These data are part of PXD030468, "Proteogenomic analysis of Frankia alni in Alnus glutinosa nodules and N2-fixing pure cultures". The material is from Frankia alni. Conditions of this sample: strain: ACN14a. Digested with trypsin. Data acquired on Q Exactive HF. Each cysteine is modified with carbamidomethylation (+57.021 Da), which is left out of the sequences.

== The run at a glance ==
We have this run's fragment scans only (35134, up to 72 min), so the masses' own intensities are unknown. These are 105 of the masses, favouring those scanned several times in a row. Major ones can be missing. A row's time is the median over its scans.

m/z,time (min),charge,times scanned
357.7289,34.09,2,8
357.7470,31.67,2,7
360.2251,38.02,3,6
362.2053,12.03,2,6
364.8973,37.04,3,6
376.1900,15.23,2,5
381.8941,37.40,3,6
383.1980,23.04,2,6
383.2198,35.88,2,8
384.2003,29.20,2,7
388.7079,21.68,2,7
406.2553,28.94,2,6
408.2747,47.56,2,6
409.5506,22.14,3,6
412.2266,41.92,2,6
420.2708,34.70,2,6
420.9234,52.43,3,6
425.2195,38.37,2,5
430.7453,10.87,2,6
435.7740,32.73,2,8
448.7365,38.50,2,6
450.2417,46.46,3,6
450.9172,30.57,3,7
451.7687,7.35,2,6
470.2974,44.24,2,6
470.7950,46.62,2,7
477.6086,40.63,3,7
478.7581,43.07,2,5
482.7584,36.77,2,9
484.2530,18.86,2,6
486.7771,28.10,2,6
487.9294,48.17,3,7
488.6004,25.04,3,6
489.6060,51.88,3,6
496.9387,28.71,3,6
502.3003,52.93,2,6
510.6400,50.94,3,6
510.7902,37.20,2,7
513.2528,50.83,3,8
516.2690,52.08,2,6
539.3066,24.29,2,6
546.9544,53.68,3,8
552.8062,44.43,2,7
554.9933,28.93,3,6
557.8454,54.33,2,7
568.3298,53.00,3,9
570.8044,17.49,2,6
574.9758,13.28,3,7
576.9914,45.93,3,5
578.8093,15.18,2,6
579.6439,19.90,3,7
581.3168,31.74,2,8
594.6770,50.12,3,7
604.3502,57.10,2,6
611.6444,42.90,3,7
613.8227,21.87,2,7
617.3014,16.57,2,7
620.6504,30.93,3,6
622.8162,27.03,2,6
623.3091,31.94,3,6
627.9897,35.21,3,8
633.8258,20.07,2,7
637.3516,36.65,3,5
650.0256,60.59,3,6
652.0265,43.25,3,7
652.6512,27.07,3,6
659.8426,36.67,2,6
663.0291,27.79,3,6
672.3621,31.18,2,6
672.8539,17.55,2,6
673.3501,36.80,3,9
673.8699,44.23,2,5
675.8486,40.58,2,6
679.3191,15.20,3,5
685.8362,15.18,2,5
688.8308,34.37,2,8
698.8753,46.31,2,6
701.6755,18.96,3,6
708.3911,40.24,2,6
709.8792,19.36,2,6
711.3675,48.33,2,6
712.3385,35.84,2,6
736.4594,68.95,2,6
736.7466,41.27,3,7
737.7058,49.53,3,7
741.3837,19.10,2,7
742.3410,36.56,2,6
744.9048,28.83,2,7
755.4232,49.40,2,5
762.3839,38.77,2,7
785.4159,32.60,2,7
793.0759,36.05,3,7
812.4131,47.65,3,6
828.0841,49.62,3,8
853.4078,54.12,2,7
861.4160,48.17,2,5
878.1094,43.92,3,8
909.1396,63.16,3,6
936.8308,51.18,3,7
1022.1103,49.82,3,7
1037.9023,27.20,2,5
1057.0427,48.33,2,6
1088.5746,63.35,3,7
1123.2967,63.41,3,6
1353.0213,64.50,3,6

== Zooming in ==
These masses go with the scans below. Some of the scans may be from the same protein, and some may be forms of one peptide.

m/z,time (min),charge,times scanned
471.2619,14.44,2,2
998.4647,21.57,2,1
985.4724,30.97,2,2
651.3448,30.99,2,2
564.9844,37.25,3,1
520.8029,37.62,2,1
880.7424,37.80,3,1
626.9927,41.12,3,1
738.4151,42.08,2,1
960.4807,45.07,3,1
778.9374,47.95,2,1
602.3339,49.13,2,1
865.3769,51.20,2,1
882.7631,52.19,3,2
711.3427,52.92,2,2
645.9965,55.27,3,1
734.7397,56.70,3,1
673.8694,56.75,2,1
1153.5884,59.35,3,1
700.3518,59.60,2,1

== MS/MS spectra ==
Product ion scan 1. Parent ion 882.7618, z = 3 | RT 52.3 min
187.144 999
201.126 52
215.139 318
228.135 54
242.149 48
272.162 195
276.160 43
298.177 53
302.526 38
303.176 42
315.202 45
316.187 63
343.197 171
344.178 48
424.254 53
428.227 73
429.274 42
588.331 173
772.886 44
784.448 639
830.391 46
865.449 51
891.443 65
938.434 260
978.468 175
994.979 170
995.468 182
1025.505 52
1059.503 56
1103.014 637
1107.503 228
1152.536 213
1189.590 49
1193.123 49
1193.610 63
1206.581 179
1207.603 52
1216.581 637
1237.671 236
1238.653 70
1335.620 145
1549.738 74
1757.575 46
Peak labels: no ion series assigned
First choice: none found

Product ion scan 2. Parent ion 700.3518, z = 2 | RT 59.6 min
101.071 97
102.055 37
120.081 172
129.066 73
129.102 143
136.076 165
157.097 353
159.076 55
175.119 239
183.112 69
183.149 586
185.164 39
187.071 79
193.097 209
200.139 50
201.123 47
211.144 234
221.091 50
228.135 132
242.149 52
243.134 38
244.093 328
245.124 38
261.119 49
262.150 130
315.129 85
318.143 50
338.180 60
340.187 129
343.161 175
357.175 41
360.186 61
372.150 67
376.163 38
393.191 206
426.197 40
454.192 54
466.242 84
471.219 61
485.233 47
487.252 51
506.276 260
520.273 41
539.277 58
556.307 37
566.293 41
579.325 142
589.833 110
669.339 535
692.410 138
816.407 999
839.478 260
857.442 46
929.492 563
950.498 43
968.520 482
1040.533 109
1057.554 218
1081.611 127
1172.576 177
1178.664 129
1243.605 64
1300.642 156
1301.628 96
Peak labels: y1 +R at 175.119 | y2 +S at 262.150 | y3 +M at 393.191 | y4 +L at 506.276 | y5 +Y at 669.339 | y6 +F at 816.407 | y7 +L at 929.492 | y8 +Q at 1057.554 | y9 +D at 1172.576 | y10 +A at 1243.605 | y11 +G at 1300.642 | b2 +VG at 157.097 | b3 +A at 228.135 | b4 +D at 343.161 | b5 +Q at 471.219 | y2-NH3 at 245.124 | y3-NH3 at 376.163 | y8-NH3 at 1040.533 | y8-H2O++ at 520.273 | b5-NH3 at 454.192 | b6-H2O at 566.293 | a2 at 129.102 | a3 at 200.139 | GA internal at 129.066 | AD-CO internal at 159.076 | AD internal at 187.071 | QL internal at 242.149 | DQ internal at 244.093 | ADQ internal at 315.129 | DQL internal at 357.175 | GADQ internal at 372.150 | immonium Q at 101.071 | immonium F at 120.081 | immonium Y at 136.076
First choice: VGADQLFYLMSR
Posterior probability: 90%
Also possible: none in contention
Protein: Transport protein associated with Fe-S cluster assembly (sufB, Q0RH29)

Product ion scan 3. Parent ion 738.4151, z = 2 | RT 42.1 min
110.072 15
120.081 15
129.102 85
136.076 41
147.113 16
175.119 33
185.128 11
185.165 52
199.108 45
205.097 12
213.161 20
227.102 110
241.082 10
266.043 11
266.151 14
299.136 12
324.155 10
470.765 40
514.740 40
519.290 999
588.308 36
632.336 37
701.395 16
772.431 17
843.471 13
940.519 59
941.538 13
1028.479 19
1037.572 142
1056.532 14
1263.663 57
Peak labels: y1 +R at 175.119 | y6 at 588.308 | y7 +I at 701.395 | y8 +A at 772.431 | y9 +A at 843.471 | y10 +P at 940.519 | y10++ at 470.765 | y11 +P at 1037.572 | y11++ at 519.290 | y13 +PE at 1263.663 | y13++ at 632.336 | b2 +LV at 213.161 | a2 at 185.165 | AI internal at 185.128 | PE-CO internal at 199.108 | PE internal at 227.102 | PPA internal at 266.151 | PEP internal at 324.155
First choice: LVPEPPAAITSPAGR
Posterior probability: 99%
Also possible: none in contention
Protein: Valine--tRNA ligase (valS, Q0RP11)

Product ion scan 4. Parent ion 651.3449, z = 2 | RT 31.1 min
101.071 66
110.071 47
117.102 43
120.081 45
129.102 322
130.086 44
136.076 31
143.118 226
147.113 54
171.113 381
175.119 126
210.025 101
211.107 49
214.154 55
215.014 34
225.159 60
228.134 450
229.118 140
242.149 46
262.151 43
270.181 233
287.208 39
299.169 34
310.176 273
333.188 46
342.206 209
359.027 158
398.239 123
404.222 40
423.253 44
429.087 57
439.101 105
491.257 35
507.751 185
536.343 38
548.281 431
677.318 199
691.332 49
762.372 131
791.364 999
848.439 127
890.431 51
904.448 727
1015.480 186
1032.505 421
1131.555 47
Peak labels: y1 +R at 175.119 | y2 +S at 262.151 | y3 +A at 333.188 | y4 +A at 404.222 | y5 +S at 491.257 | y6 +G at 548.281 | y7 +E at 677.318 | y8 +N at 791.364 | y9 +I at 904.448 | y10 +Q at 1032.505 | b2 +GL at 171.113 | b3 +V at 270.181 | b4 +Q at 398.239 | y10-NH3 at 1015.480 | y10-H2O++ at 507.751 | a2 at 143.118 | QI-CO internal at 214.154 | VQ internal at 228.134 | QI internal at 242.149 | immonium Q at 101.071
First choice: GLVQINEGSAASR
Posterior probability: 99%
Also possible: none in contention
Protein: Transport protein associated with Fe-S cluster assembly (sufB, Q0RH29)

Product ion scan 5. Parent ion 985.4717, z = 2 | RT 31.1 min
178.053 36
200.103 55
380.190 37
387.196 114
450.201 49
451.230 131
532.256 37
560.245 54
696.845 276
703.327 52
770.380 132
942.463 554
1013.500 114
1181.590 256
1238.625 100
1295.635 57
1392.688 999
Peak labels: y3 +PDR at 387.196 | y6 +STQ at 703.327 | y9 +PAA at 942.463 | y10 +A at 1013.500 | y12 +PA at 1181.590 | y13 +G at 1238.625 | y14 +G at 1295.635 | y15 +P at 1392.688 | y15++ at 696.845 | y16++ +F at 770.380 | b2 +AQ at 200.103 | b6-H2O at 560.245 | PGGPA internal at 380.190 | PGGPAA internal at 451.230
First choice: AQSGSFPGGPAAPAASTQPDR
Posterior probability: 99%
Also possible: none in contention
Protein: Threonine synthase (thrC, Q0RD96)

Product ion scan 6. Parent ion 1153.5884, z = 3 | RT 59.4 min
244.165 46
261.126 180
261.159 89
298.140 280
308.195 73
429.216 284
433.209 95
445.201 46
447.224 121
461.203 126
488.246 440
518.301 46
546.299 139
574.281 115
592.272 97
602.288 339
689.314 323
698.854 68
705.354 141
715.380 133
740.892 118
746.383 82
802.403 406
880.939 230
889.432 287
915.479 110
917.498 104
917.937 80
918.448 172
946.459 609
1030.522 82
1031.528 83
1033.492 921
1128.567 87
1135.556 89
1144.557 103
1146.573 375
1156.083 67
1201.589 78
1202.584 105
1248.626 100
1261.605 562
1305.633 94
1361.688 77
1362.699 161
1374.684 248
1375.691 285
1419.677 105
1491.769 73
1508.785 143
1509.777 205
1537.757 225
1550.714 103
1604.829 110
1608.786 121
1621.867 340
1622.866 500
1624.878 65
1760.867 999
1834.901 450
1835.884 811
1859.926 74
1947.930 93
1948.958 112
Peak labels: no ion series assigned
First choice: unknown

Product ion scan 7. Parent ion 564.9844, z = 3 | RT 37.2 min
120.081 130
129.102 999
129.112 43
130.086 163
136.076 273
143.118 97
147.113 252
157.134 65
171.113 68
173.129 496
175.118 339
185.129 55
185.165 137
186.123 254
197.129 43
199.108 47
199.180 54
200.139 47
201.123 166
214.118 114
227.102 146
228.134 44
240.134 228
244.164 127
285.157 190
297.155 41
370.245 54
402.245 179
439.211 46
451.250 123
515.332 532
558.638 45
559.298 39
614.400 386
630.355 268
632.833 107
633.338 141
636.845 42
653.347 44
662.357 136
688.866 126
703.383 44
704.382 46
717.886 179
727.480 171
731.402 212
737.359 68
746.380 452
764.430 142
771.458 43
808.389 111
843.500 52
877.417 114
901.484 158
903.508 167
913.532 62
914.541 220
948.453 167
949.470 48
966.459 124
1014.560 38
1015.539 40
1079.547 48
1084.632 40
Peak labels: y1 +R at 175.118 | y3 +QV at 402.245 | y4 +L at 515.332 | y5 +V at 614.400 | y6 +L at 727.480 | y11 at 1084.632 | b2 +VT at 201.123 | b8 at 737.359 | b9 +A at 808.389 | b11 +SA at 966.459 | b12 +L at 1079.547 | b10-H2O at 877.417 | b10-H2O++ at 439.211 | b11-H2O at 948.453 | a2 at 173.129 | a3 at 244.164 | precursor-NH3+++ at 559.298 | immonium R at 129.112
First choice: VTAAHEGAASALVLQVR
Posterior probability: 99%
Also possible: none in contention
Protein: Uncharacterized protein (FRAAL5893, Q0RDF1)

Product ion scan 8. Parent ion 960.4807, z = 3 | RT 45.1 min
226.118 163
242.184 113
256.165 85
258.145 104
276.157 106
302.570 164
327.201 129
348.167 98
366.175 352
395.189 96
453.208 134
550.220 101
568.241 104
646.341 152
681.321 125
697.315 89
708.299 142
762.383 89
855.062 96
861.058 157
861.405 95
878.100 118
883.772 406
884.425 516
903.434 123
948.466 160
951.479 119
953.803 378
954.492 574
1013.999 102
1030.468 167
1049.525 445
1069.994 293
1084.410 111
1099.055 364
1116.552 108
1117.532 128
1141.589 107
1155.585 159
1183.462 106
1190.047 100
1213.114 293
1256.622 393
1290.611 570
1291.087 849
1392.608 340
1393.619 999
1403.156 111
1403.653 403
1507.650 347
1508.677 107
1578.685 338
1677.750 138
Peak labels: y2 +EK at 276.157 | y6 at 646.341 | y9 +AAD at 903.434 | y20++ at 1013.999 | y21++ +A at 1049.525 | y22++ +V at 1099.055 | y23++ +L at 1155.585 | y24++ +D at 1213.114 | y25++ +S at 1256.622 | y26+++ +H at 883.772 | b3 +EVH at 366.175 | b4 +S at 453.208 | b5 +D at 568.241 | b6 +L at 681.321 | b22++ at 1116.552 | y2-H2O at 258.145 | b3-H2O at 348.167 | b5-H2O at 550.220 | b7-H2O at 762.383 | precursor-H2O+++ at 953.803 | LAA internal at 256.165 | LAAA internal at 327.201
First choice: EVHSDLVASGALRPDQDLAAADAAEVEK isolated at M+2
Posterior probability: 90%
Also possible: none in contention
Protein: Uncharacterized protein (FRAAL5893, Q0RDF1)

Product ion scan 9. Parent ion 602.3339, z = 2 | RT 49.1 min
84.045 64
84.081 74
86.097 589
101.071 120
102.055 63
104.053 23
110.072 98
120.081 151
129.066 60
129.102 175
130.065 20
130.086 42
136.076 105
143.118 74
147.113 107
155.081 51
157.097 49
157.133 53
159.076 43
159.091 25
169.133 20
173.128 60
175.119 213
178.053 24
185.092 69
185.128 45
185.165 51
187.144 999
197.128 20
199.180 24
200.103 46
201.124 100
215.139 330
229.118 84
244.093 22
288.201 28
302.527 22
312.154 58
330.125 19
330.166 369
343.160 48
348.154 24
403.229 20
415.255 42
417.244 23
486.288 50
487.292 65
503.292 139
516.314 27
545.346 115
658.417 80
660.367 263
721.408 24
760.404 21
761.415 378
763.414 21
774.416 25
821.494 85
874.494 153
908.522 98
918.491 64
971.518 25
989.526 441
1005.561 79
Peak labels: y1 +R at 175.119 | y3 +LE at 417.244 | y4 +V at 516.314 | y6 +GS at 660.367 | y7 +T at 761.415 | y8 +L at 874.494 | y9 +D at 989.526 | b2 +TL at 215.139 | b3 +D at 330.166 | y9-H2O at 971.518 | b2-H2O at 197.128 | b3-H2O at 312.154 | a2 at 187.144 | TG internal at 159.076 | LD-CO internal at 201.124 | LD internal at 229.118 | immonium E-H2O at 84.045 | immonium L/I at 86.097 | immonium E at 102.055
First choice: TLDLTGSVLER
Posterior probability: 99%
Also possible: none in contention
Protein: Uncharacterized protein (FRAAL5893, Q0RDF1)

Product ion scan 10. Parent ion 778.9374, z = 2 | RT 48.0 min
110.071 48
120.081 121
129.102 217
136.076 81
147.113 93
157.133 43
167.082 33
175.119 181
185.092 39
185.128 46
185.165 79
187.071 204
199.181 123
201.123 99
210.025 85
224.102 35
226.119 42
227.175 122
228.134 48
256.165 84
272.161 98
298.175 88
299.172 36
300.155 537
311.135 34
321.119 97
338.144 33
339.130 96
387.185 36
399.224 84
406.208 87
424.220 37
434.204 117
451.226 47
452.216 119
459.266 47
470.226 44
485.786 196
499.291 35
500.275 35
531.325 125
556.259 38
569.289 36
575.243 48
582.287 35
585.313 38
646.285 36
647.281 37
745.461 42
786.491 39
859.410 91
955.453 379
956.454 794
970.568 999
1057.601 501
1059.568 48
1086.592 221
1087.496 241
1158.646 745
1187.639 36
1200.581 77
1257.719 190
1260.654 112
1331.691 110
Peak labels: y1 +R at 175.119 | y5 at 531.325 | y7 +TI at 745.461 | y9 +PQ at 970.568 | y9++ at 485.786 | y10 +S at 1057.601 | y11 +T at 1158.646 | y12 +V at 1257.719 | b2 +GE at 187.071 | b3 +I at 300.155 | b4 +V at 399.224 | b5 +T at 500.275 | b6-H2O at 569.289 | a3 at 272.161 | IA-CO internal at 157.133 | SP-H2O internal at 167.082 | SP internal at 185.092 | IA internal at 185.128 | VT internal at 201.123 | PQ internal at 226.119
First choice: GEIVTSPQTIATAIR
Posterior probability: 99%
Also possible: none in contention
Protein: Threonine synthase (thrC, Q0RD96)
Another precursor seems to contribute: LLAGGSGSETLLGGAVR/2 at m/z 779.44, with b2 at 227.175 | y5 at 459.266 | b6 at 499.291 | y14 at 1260.654 | y15 at 1331.691

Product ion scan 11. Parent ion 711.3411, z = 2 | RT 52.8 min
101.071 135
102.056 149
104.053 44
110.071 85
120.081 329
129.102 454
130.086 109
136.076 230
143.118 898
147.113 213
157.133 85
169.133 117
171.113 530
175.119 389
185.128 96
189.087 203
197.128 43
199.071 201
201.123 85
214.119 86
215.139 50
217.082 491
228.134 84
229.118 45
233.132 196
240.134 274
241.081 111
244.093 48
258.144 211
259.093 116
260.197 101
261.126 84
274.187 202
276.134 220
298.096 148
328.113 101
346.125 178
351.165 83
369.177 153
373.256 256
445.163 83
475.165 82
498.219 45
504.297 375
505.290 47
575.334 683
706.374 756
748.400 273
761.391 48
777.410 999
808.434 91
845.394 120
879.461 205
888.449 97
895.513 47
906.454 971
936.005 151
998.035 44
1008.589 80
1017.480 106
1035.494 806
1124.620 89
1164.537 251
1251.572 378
Peak labels: y1 +R at 175.119 | y2 +V at 274.187 | y3 +V at 373.256 | y4 +M at 504.297 | y5 +A at 575.334 | y6 +M at 706.374 | y7 +A at 777.410 | y8 +E at 906.454 | y9 +E at 1035.494 | y10 +E at 1164.537 | y11 +S at 1251.572 | b2 +GL at 171.113 | b3 +S at 258.144 | y8-H2O at 888.449 | y9-H2O at 1017.480 | b3-H2O at 240.134 | b4-H2O at 369.177 | b5-H2O at 498.219 | a2 at 143.118 | SE-CO internal at 189.087 | SE-H2O internal at 199.071 | LS internal at 201.123 | SE internal at 217.082 | EE-H2O internal at 241.081 | EE internal at 259.093 | SEE-H2O internal at 328.113 | SEE internal at 346.125 | SEEE internal at 475.165 | immonium E at 102.056 | immonium M at 104.053
First choice: GLSEEEAMAMVVR
Posterior probability: 99%
Also possible: none in contention
Protein: Transport protein associated with Fe-S cluster assembly (sufB, Q0RH29)

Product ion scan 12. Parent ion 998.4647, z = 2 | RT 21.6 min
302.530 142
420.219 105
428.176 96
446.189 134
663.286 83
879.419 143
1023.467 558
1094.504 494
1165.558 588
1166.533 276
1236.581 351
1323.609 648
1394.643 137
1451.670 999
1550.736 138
Peak labels: y4 at 420.219 | y9 at 879.419 | y11 +GS at 1023.467 | y12 +A at 1094.504 | y14 +AA at 1236.581 | y15 +S at 1323.609 | y16 +A at 1394.643 | y17 +G at 1451.670 | y18 +V at 1550.736 | b5 at 446.189 | b5-H2O at 428.176
First choice: AESSAVGASAAAGSSTAAESSAR
Posterior probability: 90%
Also possible: none in contention
Protein: Threonine synthase (thrC, Q0RD96)

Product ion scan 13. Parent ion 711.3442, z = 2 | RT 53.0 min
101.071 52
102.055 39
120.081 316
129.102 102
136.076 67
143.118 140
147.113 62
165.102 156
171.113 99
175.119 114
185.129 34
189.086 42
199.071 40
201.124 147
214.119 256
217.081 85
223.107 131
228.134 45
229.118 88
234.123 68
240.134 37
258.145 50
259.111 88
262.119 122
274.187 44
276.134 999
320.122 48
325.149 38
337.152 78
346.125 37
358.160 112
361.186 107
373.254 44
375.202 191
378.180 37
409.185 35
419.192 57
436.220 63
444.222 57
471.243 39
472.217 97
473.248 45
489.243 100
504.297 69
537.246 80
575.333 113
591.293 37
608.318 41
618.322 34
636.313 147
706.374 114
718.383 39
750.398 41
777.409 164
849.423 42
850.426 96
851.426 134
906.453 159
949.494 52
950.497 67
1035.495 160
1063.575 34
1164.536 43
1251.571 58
The same precursor as scan 11 and at about the same time. Shared peaks include that scan's y4, y5, y6, y7, y8, y9, y10 and y11.
Peak labels: y1 +R at 175.119 | y2 +V at 274.187 | y3 +V at 373.254 | y4 +M at 504.297 | y5 +A at 575.333 | y6 +M at 706.374 | y7 +A at 777.409 | y8 +E at 906.453 | y9 +E at 1035.495 | y10 +E at 1164.536 | y11 +S at 1251.571 | b2 +GL at 171.113 | b3 +S at 258.145 | b3-H2O at 240.134 | a2 at 143.118 | SEE internal at 346.125 | immonium E at 102.055
First choice: GLSEEEAMAMVVR
Posterior probability: 99%
Also possible: none in contention
Protein: Transport protein associated with Fe-S cluster assembly (sufB, Q0RH29)

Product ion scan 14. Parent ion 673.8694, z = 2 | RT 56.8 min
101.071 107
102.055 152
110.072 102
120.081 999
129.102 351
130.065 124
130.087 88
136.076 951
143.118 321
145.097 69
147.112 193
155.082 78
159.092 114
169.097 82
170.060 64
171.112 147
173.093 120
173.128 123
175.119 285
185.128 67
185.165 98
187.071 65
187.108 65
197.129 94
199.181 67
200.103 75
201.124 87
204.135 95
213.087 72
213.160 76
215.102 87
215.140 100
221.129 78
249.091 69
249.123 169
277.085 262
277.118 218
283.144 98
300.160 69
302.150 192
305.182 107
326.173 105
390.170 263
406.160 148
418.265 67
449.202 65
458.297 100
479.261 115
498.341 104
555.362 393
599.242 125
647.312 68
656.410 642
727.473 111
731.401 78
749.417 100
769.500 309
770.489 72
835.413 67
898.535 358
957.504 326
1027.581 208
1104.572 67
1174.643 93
Peak labels: y1 +R at 175.119 | y4 +PLL at 498.341 | y5 +G at 555.362 | y6 +T at 656.410 | y7 +I at 769.500 | y8 +E at 898.535 | y9 +E at 1027.581 | y10 +F at 1174.643 | b2 +AT at 173.093 | b4 +FE at 449.202 | b2-H2O at 155.082 | b3-H2O at 302.150 | a2 at 145.097 | FEE internal at 406.160 | immonium E at 102.055 | immonium F at 120.081
First choice: ATFEEITGPLLR
Posterior probability: 99%
Also possible: none in contention
Protein: Uncharacterized protein (FRAAL5893, Q0RDF1)

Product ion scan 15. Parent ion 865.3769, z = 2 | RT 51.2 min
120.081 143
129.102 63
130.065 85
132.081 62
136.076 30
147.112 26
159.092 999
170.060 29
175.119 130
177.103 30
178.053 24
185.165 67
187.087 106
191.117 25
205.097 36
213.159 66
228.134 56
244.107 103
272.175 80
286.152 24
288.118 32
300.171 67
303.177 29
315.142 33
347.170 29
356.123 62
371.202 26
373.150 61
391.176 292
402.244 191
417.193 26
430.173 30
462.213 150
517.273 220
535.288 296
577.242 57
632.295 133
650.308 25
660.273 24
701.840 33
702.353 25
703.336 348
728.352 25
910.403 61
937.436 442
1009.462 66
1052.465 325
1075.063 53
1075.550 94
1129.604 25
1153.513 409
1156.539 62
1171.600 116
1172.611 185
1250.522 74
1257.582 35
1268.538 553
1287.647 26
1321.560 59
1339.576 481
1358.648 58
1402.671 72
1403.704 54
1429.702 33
Peak labels: y1 +R at 175.119 | y2 +Q at 303.177 | y3 +V at 402.244 | y4 +D at 517.273 | y5 +D at 632.295 | y6 +A at 703.336 | y8 +AY at 937.436 | y9 +D at 1052.465 | y10 +T at 1153.513 | y11 +D at 1268.538 | y12 +A at 1339.576 | b2 +FG at 205.097 | b3 +W at 391.176 | b4 +A at 462.213 | b5 +D at 577.242 | y2-NH3 at 286.152 | y11-H2O at 1250.522 | y12-H2O at 1321.560 | b2-H2O at 187.087 | b6-H2O at 660.273 | a2 at 177.103 | VQ internal at 228.134 | GW internal at 244.107 | ADT internal at 288.118 | GWA internal at 315.142 | WAD internal at 373.150 | GWAD internal at 430.173 | immonium F at 120.081 | immonium Y at 136.076 | immonium W at 159.092
First choice: FGWADTDAYADDVQR
Posterior probability: 99%
Also possible: none in contention
Protein: Transport protein associated with Fe-S cluster assembly (sufB, Q0RH29)

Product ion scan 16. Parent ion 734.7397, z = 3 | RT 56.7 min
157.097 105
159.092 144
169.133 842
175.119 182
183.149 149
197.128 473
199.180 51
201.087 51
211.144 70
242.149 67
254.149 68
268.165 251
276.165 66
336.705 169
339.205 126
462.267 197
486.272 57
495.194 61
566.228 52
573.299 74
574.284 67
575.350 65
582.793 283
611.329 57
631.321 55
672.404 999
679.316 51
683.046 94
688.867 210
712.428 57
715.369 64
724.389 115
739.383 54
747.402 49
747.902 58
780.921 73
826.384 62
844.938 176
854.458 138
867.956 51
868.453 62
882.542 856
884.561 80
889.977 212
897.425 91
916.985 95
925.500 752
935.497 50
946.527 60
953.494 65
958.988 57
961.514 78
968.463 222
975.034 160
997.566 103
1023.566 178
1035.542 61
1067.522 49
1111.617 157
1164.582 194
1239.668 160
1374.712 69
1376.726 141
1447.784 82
Peak labels: y1 +R at 175.119 | y2 +T at 276.165 | y4 +SV at 462.267 | y5 +I at 575.350 | y6 +P at 672.404 | y6++ at 336.705 | y8 +PL at 882.542 | y9 +D at 997.566 | y10 +N at 1111.617 | y11 +Q at 1239.668 | y12 +H at 1376.726 | y12++ at 688.867 | y13++ +A at 724.389 | y14++ +L at 780.921 | y15++ +F at 854.458 | y16++ +A at 889.977 | y17++ +A at 925.500 | y18++ +V at 975.034 | y19++ +P at 1023.566 | b2 +GV at 157.097 | b3 +P at 254.149 | y11-H2O++ at 611.329 | y17-NH3++ at 916.985 | VP-CO internal at 169.133 | PL-CO internal at 183.149 | VP internal at 197.128 | PL internal at 211.144 | VAA internal at 242.149 | PVA internal at 268.165 | PVAA internal at 339.205 | PVAAF internal at 486.272 | HQND internal at 495.194
First choice: GVPVAAFLAHQNDPLPISVTR
Posterior probability: 99%
Also possible: none in contention
Protein: Uncharacterized protein (FRAAL5893, Q0RDF1)

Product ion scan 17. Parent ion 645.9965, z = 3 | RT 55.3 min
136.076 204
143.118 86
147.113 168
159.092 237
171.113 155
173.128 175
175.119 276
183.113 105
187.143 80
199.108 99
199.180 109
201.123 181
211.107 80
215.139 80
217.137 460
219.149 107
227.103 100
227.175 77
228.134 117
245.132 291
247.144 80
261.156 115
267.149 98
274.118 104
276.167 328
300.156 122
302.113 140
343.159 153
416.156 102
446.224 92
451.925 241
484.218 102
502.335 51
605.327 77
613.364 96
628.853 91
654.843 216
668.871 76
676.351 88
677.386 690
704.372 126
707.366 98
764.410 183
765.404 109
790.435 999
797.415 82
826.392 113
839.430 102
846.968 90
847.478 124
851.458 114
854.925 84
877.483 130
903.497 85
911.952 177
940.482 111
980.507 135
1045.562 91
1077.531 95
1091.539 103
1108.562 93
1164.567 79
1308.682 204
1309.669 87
Peak labels: y1 +R at 175.119 | y2 +T at 276.167 | y5 +TID at 605.327 | y7 +YA at 839.430 | y8 +T at 940.482 | y9 +H at 1077.531 | y10 +S at 1164.567 | y14++ at 826.392 | b2 +LG at 171.113 | a2 at 143.118 | immonium Y at 136.076 | immonium W at 159.092
First choice: LGLSVDWSHTYATIDTR isolated at M+1
Posterior probability: 99%
Also possible: none in contention
Protein: Valine--tRNA ligase (valS, Q0RP11)

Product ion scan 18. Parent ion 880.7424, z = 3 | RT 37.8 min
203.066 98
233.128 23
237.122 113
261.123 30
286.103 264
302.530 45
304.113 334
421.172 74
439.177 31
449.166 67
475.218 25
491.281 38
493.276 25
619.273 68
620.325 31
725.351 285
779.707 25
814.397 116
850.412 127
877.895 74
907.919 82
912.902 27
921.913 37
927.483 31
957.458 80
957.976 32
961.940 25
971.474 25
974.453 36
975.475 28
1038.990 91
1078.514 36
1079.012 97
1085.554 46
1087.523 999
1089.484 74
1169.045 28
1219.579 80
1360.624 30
Peak labels: y5 at 491.281 | y6 +E at 620.325 | y8 +GH at 814.397 | y9 +I at 927.483 | y11 +AS at 1085.554 | y16++ at 850.412 | y17++ +D at 907.919 | y18++ +V at 957.458 | y19++ +Y at 1038.990 | y20++ +P at 1087.523 | y21++ +Y at 1169.045 | y21+++ at 779.707 | y22++ +T at 1219.579 | b2 +SD at 203.066 | b3 +T at 304.113 | y20-H2O++ at 1078.514 | y20-NH3++ at 1079.012 | b3-H2O at 286.103 | b4-H2O at 449.166 | YP-CO internal at 233.128 | YP internal at 261.123 | PYVD internal at 475.218
First choice: SDTYPYVDVREDDASIGHEASVSK
Posterior probability: 99%
Also possible: none in contention
Protein: Transport protein associated with Fe-S cluster assembly (sufB, Q0RH29)

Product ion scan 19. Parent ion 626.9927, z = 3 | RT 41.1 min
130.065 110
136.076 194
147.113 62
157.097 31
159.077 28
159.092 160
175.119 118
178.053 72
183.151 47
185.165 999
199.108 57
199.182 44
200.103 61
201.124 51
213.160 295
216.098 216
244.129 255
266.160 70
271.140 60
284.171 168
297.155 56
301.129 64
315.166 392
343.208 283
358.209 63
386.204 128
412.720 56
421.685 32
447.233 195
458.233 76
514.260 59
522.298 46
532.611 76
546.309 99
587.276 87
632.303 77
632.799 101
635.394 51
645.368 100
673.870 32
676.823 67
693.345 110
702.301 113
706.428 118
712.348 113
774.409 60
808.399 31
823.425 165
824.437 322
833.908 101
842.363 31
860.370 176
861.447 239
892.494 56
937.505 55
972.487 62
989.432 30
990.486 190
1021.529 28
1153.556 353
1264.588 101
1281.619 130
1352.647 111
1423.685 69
Peak labels: y1 +K at 147.113 | y2 +H at 284.171 | y3 +Y at 447.233 | y4 +V at 546.309 | y5 +V at 645.368 | y6 +E at 774.409 | y7 +S at 861.447 | y8 +E at 990.486 | y9 +Y at 1153.556 | y10 +Q at 1281.619 | y11 +A at 1352.647 | y11++ at 676.823 | y12 +A at 1423.685 | y12++ at 712.348 | y15++ +SGV at 833.908 | b2 +LV at 213.160 | y2-H2O at 266.160 | y8-H2O at 972.487 | y10-NH3 at 1264.588 | y10-H2O++ at 632.303 | y10-NH3++ at 632.799 | a2 at 185.165 | GV internal at 157.097 | AQ internal at 200.103 | VSG internal at 244.129 | AAQ internal at 271.140 | YH internal at 301.129 | SGVA internal at 315.166 | immonium Y at 136.076
First choice: LVSGVAAQYESEVVYHK
Posterior probability: 99%
Also possible: none in contention
Protein: Transport protein associated with Fe-S cluster assembly (sufB, Q0RH29)

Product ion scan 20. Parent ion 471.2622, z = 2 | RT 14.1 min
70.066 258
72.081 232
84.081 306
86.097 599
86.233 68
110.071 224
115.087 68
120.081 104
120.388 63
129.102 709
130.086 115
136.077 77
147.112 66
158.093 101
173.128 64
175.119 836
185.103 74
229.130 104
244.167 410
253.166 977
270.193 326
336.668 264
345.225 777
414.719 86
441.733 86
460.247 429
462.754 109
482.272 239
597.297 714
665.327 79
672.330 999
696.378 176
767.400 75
Peak labels: y1 +R at 175.119 | y3 +VA at 345.225 | y4 +D at 460.247 | y6 +PD at 672.330 | y6++ at 336.668 | y7++ +R at 414.719 | b2 +IR at 270.193 | b4 +PD at 482.272 | b5 +D at 597.297 | b6 +V at 696.378 | b7 +A at 767.400 | y1-NH3 at 158.093 | y2-NH3 at 229.130 | b2-NH3 at 253.166 | precursor-NH3++ at 462.754 | immonium P at 70.066 | immonium V at 72.081 | immonium L/I at 86.097
First choice: IRPDDVAR
Posterior probability: 99%
Also possible: none in contention
Protein: Uncharacterized protein (FRAAL5893, Q0RDF1)

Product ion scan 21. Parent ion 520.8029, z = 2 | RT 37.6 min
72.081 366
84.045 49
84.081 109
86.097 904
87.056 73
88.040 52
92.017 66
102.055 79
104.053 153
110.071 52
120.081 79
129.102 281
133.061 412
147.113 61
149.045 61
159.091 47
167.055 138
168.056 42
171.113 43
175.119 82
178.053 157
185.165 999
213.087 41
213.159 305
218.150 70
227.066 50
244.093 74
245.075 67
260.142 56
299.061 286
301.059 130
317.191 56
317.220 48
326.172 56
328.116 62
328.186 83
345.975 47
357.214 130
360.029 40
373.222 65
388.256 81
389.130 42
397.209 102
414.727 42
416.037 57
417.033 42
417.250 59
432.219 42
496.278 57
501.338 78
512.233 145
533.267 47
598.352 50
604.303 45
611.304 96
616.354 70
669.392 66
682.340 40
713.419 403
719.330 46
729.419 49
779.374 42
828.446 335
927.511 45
Peak labels: y1 +K at 147.113 | y2 +A at 218.150 | y3 +V at 317.220 | y4 +A at 388.256 | y5 +L at 501.338 | y7 +PD at 713.419 | y7++ at 357.214 | y8 +D at 828.446 | y8++ at 414.727 | y9 +V at 927.511 | b2 +LV at 213.159 | b3 +D at 328.186 | y1-H2O at 129.102 | y6-H2O at 598.352 | a2 at 185.165 | AV internal at 171.113 | DP internal at 213.087 | PDL internal at 326.172 | DPD internal at 328.116 | PDLA internal at 397.209 | PDLAV internal at 496.278 | immonium V at 72.081 | immonium K-NH3 at 84.081 | immonium L/I at 86.097 | immonium D at 88.040
First choice: LVDPDLAVAK
Posterior probability: 99%
Also possible: none in contention
Protein: Uncharacterized protein (FRAAL5893, Q0RDF1)

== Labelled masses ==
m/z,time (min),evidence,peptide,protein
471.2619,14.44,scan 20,IRPDDVAR,Uncharacterized protein (Q0RDF1)
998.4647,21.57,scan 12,AESSAVGASAAAGSSTAAESSAR,thrC
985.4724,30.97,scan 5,AQSGSFPGGPAAPAASTQPDR,thrC
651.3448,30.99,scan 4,GLVQINEGSAASR,sufB
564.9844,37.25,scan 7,VTAAHEGAASALVLQVR,Uncharacterized protein (Q0RDF1)
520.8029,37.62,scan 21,LVDPDLAVAK,Uncharacterized protein (Q0RDF1)
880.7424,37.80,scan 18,SDTYPYVDVREDDASIGHEASVSK,sufB
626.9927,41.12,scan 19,LVSGVAAQYESEVVYHK,sufB
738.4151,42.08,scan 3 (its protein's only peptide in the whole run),LVPEPPAAITSPAGR,valS (rests on one peptide)
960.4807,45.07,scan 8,EVHSDLVASGALRPDQDLAAADAAEVEK isolated at M+2,Uncharacterized protein (Q0RDF1)
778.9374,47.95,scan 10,GEIVTSPQTIATAIR,thrC
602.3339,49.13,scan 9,TLDLTGSVLER,Uncharacterized protein (Q0RDF1)
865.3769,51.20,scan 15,FGWADTDAYADDVQR,sufB
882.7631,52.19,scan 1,not assigned,-
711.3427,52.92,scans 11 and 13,GLSEEEAMAMVVR,sufB
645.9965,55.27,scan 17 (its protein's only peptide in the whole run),LGLSVDWSHTYATIDTR isolated at M+1,valS (rests on one peptide)
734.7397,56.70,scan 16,GVPVAAFLAHQNDPLPISVTR,Uncharacterized protein (Q0RDF1)
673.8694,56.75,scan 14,ATFEEITGPLLR,Uncharacterized protein (Q0RDF1)
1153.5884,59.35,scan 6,not assigned,-
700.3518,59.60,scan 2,VGADQLFYLMSR,sufB

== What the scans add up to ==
- Scans 2, 4, 11, 13, 15, 18 and 19: 6 peptides of Transport protein associated with Fe-S cluster assembly (sufB, Q0RH29). These scans cover residues 17-31, 120-136, 363-375 and 391-439 of its 470 residues.
- Scans 3 and 17: 2 peptides of Valine--tRNA ligase (valS, Q0RP11). These scans cover residues 170-186 and 338-352 of its 906 residues.
- Scans 5, 10 and 12: 3 peptides of Threonine synthase (thrC, Q0RD96). These scans cover residues 9-52 and 280-294 of its 405 residues.
- Scans 7, 8, 9, 14, 16, 20 and 21: 7 peptides of Uncharacterized protein (FRAAL5893, Q0RDF1). These scans cover residues 62-69, 275-286, 288-298, 336-345, 359-386, 426-446 and 512-528 of its 551 residues.